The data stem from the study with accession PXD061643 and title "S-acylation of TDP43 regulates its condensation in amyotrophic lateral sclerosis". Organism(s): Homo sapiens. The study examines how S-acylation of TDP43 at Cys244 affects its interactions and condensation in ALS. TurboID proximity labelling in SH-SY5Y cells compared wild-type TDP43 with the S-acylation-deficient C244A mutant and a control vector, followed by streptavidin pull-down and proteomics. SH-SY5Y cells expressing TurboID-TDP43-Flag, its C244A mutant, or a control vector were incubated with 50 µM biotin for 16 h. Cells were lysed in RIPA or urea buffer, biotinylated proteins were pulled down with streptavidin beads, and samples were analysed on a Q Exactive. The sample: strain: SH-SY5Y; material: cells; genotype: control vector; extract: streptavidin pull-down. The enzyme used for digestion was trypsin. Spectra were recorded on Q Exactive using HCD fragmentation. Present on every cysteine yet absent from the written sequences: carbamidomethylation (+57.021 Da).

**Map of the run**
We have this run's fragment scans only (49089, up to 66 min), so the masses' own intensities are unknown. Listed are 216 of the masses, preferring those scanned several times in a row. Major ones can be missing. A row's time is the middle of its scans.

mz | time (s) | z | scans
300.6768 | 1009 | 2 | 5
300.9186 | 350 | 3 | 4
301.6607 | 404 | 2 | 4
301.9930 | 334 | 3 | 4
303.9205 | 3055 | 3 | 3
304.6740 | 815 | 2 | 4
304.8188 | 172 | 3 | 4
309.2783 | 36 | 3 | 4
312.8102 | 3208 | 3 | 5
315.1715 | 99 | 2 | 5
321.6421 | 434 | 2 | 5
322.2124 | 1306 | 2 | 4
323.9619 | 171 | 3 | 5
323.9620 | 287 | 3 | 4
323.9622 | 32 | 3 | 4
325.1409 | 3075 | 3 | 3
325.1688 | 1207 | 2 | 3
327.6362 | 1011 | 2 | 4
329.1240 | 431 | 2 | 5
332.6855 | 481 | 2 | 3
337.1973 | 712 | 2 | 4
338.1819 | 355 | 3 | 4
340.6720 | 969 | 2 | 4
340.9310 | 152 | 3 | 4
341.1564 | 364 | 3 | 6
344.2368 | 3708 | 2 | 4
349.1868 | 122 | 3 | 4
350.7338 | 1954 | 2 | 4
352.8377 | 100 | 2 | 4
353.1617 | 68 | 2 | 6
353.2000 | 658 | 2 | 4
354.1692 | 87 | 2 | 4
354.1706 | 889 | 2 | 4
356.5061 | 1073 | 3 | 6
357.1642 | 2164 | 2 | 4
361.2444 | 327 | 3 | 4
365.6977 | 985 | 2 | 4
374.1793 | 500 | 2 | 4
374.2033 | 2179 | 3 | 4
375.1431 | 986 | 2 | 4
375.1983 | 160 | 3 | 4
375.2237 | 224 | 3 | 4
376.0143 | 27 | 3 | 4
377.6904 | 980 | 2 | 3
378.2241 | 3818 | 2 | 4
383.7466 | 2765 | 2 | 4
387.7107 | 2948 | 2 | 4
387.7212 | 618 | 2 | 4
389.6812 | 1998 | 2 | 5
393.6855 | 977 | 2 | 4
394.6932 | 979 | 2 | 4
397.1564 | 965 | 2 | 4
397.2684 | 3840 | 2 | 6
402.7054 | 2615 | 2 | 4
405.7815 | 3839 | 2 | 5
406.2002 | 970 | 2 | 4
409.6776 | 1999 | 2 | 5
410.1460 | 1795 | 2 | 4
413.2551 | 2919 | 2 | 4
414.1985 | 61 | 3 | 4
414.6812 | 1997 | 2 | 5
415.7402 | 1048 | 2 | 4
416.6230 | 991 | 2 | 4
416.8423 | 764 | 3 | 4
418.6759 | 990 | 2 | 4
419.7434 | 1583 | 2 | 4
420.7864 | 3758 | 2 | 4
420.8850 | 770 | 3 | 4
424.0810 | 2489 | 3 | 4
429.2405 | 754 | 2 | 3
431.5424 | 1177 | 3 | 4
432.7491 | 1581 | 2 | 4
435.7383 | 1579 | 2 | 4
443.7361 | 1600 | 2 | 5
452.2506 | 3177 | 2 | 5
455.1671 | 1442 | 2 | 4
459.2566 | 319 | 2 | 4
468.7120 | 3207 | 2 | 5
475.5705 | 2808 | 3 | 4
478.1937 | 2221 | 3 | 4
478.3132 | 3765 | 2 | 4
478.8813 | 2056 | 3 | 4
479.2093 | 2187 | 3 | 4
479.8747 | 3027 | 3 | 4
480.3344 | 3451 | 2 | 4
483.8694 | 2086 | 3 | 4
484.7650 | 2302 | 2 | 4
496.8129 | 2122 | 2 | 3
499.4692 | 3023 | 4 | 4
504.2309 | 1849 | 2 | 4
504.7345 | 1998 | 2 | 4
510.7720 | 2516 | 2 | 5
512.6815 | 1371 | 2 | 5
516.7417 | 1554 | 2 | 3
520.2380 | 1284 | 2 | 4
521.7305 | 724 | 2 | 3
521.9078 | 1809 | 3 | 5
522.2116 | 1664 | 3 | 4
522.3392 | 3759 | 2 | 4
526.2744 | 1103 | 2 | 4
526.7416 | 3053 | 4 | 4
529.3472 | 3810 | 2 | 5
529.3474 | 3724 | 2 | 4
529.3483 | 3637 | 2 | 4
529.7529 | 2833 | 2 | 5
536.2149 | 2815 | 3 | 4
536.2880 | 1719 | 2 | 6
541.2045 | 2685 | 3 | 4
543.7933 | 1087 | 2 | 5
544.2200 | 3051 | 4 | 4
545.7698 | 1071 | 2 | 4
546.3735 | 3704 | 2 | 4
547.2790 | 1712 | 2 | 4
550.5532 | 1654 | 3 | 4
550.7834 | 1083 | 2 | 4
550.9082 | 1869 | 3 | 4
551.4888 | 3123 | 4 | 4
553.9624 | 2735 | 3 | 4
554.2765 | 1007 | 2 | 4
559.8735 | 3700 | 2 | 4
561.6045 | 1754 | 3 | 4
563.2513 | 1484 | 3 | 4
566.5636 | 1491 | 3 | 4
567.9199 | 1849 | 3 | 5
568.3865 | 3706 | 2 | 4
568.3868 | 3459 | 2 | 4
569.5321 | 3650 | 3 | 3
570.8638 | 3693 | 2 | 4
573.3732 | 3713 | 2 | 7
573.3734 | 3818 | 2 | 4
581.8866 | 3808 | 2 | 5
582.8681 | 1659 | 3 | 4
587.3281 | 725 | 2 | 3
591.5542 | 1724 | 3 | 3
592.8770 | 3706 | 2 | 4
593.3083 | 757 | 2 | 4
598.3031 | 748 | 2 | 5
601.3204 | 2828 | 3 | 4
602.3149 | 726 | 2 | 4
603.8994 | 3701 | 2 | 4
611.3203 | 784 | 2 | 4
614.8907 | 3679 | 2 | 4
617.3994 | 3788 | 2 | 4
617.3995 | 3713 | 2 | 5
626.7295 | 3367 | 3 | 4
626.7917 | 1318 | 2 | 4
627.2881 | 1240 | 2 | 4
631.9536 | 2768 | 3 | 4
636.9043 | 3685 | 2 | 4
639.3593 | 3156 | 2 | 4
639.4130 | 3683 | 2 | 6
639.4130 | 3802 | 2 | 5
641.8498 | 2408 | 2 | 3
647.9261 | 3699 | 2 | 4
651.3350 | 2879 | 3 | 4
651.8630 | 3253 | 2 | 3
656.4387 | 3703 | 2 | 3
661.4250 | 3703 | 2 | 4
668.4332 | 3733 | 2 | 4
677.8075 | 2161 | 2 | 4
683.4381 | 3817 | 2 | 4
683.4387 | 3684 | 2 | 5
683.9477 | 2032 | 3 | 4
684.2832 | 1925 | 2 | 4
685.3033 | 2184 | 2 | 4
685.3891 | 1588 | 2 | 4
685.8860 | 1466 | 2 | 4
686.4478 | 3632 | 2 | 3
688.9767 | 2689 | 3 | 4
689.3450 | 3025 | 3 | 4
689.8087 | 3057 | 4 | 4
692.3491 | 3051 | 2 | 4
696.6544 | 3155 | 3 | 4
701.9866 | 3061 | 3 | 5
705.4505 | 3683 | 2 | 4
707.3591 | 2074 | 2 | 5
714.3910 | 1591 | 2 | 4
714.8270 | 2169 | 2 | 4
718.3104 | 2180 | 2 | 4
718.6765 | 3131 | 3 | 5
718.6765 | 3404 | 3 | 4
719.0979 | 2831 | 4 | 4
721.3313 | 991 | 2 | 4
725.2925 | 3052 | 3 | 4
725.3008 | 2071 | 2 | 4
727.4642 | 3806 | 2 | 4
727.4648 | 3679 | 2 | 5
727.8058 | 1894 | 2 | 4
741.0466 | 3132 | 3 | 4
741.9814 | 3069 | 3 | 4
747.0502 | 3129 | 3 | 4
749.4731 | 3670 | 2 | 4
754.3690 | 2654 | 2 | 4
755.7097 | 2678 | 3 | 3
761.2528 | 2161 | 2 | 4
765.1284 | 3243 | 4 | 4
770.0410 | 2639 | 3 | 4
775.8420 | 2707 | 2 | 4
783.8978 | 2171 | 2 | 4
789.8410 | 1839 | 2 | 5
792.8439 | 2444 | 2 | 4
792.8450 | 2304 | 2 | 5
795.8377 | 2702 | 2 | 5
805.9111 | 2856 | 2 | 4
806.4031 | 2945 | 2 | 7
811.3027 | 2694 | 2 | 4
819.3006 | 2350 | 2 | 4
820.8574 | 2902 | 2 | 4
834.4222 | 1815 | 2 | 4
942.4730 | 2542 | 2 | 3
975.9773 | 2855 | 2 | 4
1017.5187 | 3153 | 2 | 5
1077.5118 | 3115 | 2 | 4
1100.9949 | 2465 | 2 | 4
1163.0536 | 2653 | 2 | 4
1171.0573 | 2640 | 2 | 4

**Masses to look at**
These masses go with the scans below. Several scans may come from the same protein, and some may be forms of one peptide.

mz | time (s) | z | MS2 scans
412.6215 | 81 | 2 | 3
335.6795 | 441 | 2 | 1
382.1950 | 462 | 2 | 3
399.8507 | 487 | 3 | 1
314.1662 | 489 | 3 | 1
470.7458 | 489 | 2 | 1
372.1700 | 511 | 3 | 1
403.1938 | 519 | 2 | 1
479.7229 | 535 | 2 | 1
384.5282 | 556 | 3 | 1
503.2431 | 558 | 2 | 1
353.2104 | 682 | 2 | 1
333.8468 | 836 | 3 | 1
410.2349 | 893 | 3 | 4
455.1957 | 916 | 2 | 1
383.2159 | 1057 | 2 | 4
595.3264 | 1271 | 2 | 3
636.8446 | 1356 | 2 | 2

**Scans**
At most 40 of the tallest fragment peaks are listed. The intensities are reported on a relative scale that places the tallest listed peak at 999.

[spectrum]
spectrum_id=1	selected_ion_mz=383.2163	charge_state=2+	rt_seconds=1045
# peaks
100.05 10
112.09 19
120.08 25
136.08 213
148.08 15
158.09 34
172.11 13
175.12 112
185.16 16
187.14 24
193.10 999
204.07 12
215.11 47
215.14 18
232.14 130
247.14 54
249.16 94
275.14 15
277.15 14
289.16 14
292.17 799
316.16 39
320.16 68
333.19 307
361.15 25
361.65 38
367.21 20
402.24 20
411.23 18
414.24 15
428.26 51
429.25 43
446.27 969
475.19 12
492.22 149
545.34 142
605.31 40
Assigned peaks: 292.17: a3, 232.14: y2, 175.12: y1, 320.16: b3, 215.11: y2-NH3, 158.09: y1-NH3, 120.08: imm F, 112.09: imm R-NH3, 289.16: y3
Peptide call: FTARGGR with an M+1 precursor
Confidence: toss-up, 40%
Close rivals: LYVTGGR - long shot, 5%; another sequence or form - toss-up, 55%
Source protein: Protein PRRC2A (PRRC2A, P48634), if the peptide is right

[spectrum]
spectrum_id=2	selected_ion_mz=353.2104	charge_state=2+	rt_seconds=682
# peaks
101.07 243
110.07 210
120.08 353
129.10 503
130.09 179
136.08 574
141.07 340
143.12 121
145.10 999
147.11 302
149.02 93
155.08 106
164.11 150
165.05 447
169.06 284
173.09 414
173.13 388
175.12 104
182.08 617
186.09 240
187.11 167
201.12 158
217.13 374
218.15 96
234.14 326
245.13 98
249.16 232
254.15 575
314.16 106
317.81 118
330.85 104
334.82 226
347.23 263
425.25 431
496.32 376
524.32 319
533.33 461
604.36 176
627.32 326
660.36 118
Assigned peaks: 145.10: a2, 129.10: y1-H2O, 533.33: y5, 173.09: b2, 234.14: y2, 147.11: y1, 347.23: y3, 130.09: y1-NH3, 604.36: y6, 155.08: b2-H2O
Peptide call: TASVLSK
Confidence: near certain, 99%
Source protein: Ribosomal L1 domain-containing protein 1 (RSL1D1, O76021)

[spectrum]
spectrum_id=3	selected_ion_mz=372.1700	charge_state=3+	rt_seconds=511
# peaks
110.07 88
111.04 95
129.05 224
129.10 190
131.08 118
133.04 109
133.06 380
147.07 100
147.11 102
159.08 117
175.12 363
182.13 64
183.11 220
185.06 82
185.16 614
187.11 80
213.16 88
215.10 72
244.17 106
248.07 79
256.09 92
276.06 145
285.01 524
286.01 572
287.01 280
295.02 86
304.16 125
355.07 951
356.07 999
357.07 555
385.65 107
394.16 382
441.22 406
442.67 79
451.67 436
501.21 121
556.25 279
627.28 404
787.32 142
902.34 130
Assigned peaks: 185.16: a2, 451.67: y7++, 441.22: y3, 627.28: y5, 394.16: y6++, 175.12: y1, 556.25: y4, 787.32: y6, 902.34: y7, 304.16: y2, 501.21: y8++, 133.04: imm C(cam), 385.65: y6-NH3++, 213.16: b2, 110.07: imm H, 442.67: y7-H2O++
Peptide call: LVDCADHER
Confidence: near certain, 99%
Source protein: Small COPII coat GTPase SAR1B (SAR1B, Q9Y6B6)

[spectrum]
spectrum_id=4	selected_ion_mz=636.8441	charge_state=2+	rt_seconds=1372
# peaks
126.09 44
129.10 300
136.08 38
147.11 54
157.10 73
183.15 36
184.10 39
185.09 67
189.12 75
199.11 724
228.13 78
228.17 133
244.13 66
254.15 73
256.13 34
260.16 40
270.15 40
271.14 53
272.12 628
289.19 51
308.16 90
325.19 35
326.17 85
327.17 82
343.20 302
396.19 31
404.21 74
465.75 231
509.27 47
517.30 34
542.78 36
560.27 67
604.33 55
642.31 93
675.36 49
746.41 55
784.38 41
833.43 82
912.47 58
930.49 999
Assigned peaks: 930.49: y9, 343.20: b3, 129.10: y1-H2O, 465.75: y9++, 326.17: b3-NH3, 833.43: y8, 912.47: y9-H2O, 746.41: y7, 147.11: y1, 675.36: y6, 509.27: b5-H2O, 325.19: b3-H2O, 256.13: internal-PSA
Peptide call: QTLPSAVKGDEK
Confidence: very likely, 90%
Source protein: Nuclear inhibitor of protein phosphatase 1 (PPP1R8, Q12972)

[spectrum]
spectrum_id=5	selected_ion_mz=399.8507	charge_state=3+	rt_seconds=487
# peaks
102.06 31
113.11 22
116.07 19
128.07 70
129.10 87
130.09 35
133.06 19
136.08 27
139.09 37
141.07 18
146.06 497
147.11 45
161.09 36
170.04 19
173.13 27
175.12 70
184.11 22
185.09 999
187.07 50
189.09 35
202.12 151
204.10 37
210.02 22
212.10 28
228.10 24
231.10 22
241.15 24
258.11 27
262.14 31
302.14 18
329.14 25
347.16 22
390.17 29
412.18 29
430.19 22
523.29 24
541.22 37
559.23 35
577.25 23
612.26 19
Assigned peaks: 187.07: y2-NH3, 204.10: y2, 102.06: a1, 329.14: b3, 612.26: b6
Peptide call: EAQDAPGLDPQG
Confidence: long shot, 35%
Close rivals: QSSFKDDQDK - long shot, 20%; another sequence or form - toss-up, 45%
Source protein: Homeobox protein cut-like 1 (CUX1, P39880), if the peptide is right

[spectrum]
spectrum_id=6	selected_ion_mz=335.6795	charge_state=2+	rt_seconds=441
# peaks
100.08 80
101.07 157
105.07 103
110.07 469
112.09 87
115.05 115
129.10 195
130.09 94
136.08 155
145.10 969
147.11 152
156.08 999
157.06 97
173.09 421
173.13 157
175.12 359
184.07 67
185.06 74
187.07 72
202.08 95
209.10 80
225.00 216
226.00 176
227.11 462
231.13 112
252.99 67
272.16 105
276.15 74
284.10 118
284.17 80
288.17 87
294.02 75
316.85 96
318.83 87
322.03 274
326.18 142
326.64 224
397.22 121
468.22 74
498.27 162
Assigned peaks: 156.08: y1, 145.10: a2, 110.07: imm H, 227.11: y2, 173.09: b2, 498.27: y5, 326.18: y3, 397.22: y4, 272.16: internal-TAV, 209.10: y2-H2O, 276.15: y6-H2O++
Peptide call: TATAVAH
Confidence: near certain, 98%
Source protein: Small ribosomal subunit protein uS9 (RPS16, P62249)

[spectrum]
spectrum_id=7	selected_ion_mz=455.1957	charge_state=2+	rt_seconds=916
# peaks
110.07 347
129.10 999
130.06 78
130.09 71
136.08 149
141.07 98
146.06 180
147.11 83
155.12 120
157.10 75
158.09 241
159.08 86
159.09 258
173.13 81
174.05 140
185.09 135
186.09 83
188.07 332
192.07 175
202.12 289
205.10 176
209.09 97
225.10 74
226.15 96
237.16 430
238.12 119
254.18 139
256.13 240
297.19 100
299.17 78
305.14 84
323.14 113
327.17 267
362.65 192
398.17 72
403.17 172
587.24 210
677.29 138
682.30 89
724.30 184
Assigned peaks: -
Peptide call: none found

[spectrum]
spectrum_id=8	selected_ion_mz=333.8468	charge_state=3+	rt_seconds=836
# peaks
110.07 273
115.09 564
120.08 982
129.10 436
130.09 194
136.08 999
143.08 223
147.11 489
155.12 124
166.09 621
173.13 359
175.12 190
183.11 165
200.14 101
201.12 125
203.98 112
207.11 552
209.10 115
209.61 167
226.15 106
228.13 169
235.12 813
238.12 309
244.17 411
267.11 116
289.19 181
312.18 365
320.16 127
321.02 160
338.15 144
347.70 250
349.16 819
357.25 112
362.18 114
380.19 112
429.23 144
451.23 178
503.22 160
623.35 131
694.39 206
Assigned peaks: 136.08: imm Y, 115.09: a2, 147.11: y1, 129.10: y1-H2O, 244.17: y2, 312.18: y5++, 110.07: imm H, 347.70: y6++, 143.08: b2, 694.39: y6, 130.09: y1-NH3, 451.23: internal-AHEL, 338.15: internal-AHE, 429.23: y7++, 623.35: y5, 362.18: internal-HEL-H2O, 380.19: internal-HEL, 357.25: y3, 226.15: y2-H2O
Peptide call: AAYAHELPK
Confidence: near certain, 99%
Source protein: Large ribosomal subunit protein uL18 (RPL5, P46777)

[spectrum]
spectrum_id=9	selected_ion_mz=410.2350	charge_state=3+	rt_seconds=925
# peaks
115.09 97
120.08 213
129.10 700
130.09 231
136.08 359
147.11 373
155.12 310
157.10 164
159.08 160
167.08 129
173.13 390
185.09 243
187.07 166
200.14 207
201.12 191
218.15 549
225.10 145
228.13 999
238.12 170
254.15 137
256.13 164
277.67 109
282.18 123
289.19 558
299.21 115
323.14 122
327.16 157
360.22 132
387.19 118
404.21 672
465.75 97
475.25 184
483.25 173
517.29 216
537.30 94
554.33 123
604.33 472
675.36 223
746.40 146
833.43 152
Assigned peaks: 129.10: y1-H2O, 218.15: y2, 604.33: y6, 147.11: y1, 130.09: y1-NH3, 200.14: y2-H2O, 201.12: y2-NH3, 299.21: a3
Peptide call: NVLQAVGESLAK
Confidence: toss-up, 55%
Close rivals: NVLQVAGESLAK - long shot, 25%; another sequence or form - long shot, 20%
Source protein: GRIP and coiled-coil domain-containing protein 2 (GCC2, Q8IWJ2), if the peptide is right

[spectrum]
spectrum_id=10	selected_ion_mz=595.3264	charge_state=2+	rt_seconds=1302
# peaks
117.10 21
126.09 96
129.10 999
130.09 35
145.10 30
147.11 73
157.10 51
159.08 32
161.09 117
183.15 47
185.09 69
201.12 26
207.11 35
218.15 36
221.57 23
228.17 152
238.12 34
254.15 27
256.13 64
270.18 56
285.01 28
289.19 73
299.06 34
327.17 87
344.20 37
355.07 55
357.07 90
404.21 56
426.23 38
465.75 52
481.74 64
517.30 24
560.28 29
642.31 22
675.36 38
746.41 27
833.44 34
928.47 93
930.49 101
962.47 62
Assigned peaks: 129.10: y1-H2O, 147.11: y1, 289.19: y3, 404.21: y4, 344.20: b3, 218.15: y2, 130.09: y1-NH3, 560.28: b5, 201.12: y2-NH3, 517.30: y5
Peptide call: VPFTDLLDAAK
Confidence: very likely, 90%
Source protein: AMP deaminase 2 (AMPD2, Q01433)

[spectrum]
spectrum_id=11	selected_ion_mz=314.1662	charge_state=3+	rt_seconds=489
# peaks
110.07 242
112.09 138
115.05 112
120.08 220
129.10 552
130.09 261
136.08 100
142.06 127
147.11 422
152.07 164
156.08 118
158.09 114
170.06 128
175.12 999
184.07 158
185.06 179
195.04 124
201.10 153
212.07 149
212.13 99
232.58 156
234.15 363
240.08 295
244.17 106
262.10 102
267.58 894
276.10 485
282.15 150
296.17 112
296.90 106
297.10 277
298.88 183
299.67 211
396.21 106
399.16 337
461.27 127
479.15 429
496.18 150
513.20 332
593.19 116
Assigned peaks: 129.10: y1-H2O, 147.11: y1, 234.15: y2, 130.09: y1-NH3, 110.07: imm H, 299.67: y5++, 212.07: b2-H2O, 461.27: y4
Peptide call: DNLHQVSK
Confidence: near certain, 98%
Source protein: mRNA turnover protein 4 homolog (MRTO4, Q9UKD2)

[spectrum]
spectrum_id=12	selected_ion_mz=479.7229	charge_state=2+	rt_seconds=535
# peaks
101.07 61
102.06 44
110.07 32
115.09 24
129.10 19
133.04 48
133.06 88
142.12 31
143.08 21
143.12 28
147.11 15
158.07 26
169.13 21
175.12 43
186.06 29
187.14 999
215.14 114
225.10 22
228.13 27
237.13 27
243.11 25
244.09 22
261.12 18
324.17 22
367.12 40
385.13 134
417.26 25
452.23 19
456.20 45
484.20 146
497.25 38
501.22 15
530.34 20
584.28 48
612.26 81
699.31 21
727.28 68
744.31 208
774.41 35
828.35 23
Assigned peaks: 187.14: a2, 744.31: y6, 484.20: internal-CSHV, 385.13: internal-CSH, 215.14: b2, 133.06: y1, 727.28: y6-NH3, 101.07: imm Q, 584.28: y5, 133.04: imm C(cam), 367.12: internal-CSH-H2O, 497.25: y4, 110.07: imm H, 237.13: internal-HV, 228.13: internal-VQ, 243.11: y2-H2O, 225.10: internal-SH, 244.09: y2-NH3, 324.17: internal-SHV, 452.23: internal-SHVQ, 261.12: y2
Peptide call: TICSHVQN
Confidence: near certain, 99%
Source protein: Large ribosomal subunit protein uL6 (RPL9, P32969)

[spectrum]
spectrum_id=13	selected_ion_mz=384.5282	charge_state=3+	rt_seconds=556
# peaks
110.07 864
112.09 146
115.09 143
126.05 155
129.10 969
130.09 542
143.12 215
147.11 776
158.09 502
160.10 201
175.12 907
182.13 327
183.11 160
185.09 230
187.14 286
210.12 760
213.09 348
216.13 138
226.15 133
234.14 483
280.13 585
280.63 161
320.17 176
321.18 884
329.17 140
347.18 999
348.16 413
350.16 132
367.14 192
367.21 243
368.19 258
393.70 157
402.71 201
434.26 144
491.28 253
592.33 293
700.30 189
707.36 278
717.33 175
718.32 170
Assigned peaks: 129.10: y1-H2O, 321.18: y3, 110.07: imm H, 147.11: y1, 130.09: y1-NH3, 234.14: y2, 348.16: b3, 213.09: internal-PD, 592.33: y6, 707.36: y7, 491.28: y5, 185.09: internal-PD-CO, 402.71: y8++, 700.30: b7-H2O, 320.17: a3, 718.32: b7, 280.63: b5++, 183.11: a2, 393.70: y8-H2O++, 434.26: y4, 216.13: y2-H2O
Peptide call: (pyro)-QVHPDTGISSK
Confidence: near certain, 99%
Source protein: Histone H2B type 1-J (H2BC11, P06899) (or a close relative)

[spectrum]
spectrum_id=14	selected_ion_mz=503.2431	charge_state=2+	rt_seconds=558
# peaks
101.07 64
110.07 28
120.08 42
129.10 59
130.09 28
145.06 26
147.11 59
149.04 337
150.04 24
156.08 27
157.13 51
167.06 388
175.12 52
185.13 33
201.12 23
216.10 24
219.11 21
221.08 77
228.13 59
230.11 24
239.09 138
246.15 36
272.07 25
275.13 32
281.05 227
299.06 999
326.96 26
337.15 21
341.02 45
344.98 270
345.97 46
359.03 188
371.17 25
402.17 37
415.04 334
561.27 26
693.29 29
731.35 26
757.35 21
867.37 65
Assigned peaks: 101.07: imm Q, 175.12: y1, 157.13: a2, 402.17: y6-H2O++, 185.13: b2, 693.29: y5
Peptide call: LAQQM(ox)ENR
Confidence: long shot, 30%
Close rivals: another sequence or form - likely, 70%
Source protein: Chromatin target of PRMT1 protein (CHTOP, Q9Y3Y2), if the peptide is right

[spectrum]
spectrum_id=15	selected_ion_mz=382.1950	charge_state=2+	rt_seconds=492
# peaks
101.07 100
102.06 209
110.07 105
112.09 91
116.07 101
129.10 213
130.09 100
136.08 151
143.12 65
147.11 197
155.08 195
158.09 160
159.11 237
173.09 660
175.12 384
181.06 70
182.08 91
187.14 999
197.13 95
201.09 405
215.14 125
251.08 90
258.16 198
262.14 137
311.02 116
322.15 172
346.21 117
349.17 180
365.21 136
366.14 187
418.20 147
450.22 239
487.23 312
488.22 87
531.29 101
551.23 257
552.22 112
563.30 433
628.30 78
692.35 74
Assigned peaks: 173.09: a2, 563.30: y5, 201.09: b2, 450.22: y4, 129.10: y1-H2O, 102.06: imm E, 147.11: y1, 262.14: y2, 130.09: y1-NH3, 692.35: y6
Peptide call: AELSTDK
Confidence: toss-up, 55%
Close rivals: AELTSDK - long shot, 35%

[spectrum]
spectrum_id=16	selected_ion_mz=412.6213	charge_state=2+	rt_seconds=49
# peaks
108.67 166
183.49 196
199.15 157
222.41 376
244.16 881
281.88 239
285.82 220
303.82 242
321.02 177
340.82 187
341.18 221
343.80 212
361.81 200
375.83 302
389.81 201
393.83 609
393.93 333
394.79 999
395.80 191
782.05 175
Assigned peaks: -
Peptide call: no reliable match

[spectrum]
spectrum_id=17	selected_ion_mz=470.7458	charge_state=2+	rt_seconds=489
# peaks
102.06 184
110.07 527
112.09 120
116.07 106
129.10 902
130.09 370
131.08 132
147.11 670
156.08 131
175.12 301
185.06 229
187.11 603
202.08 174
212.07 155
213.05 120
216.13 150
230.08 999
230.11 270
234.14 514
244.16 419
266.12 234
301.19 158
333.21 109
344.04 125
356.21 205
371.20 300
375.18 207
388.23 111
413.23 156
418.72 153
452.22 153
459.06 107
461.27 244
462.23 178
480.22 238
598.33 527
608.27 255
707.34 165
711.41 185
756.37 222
The same neutral mass as scan 11, at another charge and at about the same time. The peaks in common include scan 11's y1, y2 and y4.
Assigned peaks: 230.08: b2, 129.10: y1-H2O, 147.11: y1, 187.11: internal-VS, 110.07: imm H, 598.33: y5, 234.14: y2, 130.09: y1-NH3, 608.27: b5, 461.27: y4, 480.22: b4, 266.12: internal-HQ, 356.21: y6++, 711.41: y6, 462.23: parent-NH3++, 202.08: a2, 707.34: b6, 413.23: y7++, 212.07: b2-H2O, 452.22: a4, 216.13: y2-H2O, 213.05: b2-NH3, 333.21: y3
Peptide call: DNLHQVSK
Confidence: near certain, 99%
Source protein: mRNA turnover protein 4 homolog (MRTO4, Q9UKD2)

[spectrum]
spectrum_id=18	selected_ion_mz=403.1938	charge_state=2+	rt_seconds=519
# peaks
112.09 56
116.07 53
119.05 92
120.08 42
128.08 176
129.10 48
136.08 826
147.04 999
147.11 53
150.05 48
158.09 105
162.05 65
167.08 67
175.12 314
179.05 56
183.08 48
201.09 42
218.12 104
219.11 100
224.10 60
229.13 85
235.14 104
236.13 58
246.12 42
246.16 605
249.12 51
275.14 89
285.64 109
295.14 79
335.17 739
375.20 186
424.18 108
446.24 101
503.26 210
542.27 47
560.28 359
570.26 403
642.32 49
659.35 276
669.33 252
Assigned peaks: 246.16: y2, 175.12: y1, 503.26: y4, 375.20: y3, 158.09: y1-NH3, 275.14: a3, 229.13: y2-NH3, 112.09: imm R-NH3
Peptide call: TSNQEAR
Confidence: very likely, 95%
Source protein: Dystrophin (DMD, P11532)

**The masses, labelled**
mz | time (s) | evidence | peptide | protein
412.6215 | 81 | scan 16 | no label | -
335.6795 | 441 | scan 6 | TATAVAH | RPS16
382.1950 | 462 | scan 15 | AELSTDK (uncertain) | -
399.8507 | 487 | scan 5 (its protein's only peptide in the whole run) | EAQDAPGLDPQG (only a guess) | CUX1, if the peptide is right (rests on one peptide)
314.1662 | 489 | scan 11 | DNLHQVSK | MRTO4
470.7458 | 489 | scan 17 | DNLHQVSK | MRTO4
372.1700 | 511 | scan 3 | LVDCADHER | SAR1B
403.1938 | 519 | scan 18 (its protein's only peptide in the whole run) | TSNQEAR | DMD (rests on one peptide)
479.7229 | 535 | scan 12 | TICSHVQN | RPL9
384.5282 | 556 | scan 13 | (pyro)-QVHPDTGISSK | H2BC11 (or a close relative)
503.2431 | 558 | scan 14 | LAQQM(ox)ENR (only a guess) | CHTOP, if the peptide is right
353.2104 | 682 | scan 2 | TASVLSK | RSL1D1
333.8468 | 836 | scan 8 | AAYAHELPK | RPL5
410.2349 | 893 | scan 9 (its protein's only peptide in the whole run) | NVLQAVGESLAK (uncertain) | GCC2, if the peptide is right (rests on one peptide)
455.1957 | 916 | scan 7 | no label | -
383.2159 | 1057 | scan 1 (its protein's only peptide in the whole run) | FTARGGR with an M+1 precursor (only a guess) | PRRC2A, if the peptide is right (rests on one peptide)
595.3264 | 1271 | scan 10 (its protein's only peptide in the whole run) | VPFTDLLDAAK | AMPD2 (rests on one peptide)
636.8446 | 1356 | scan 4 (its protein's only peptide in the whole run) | QTLPSAVKGDEK | PPP1R8 (rests on one peptide)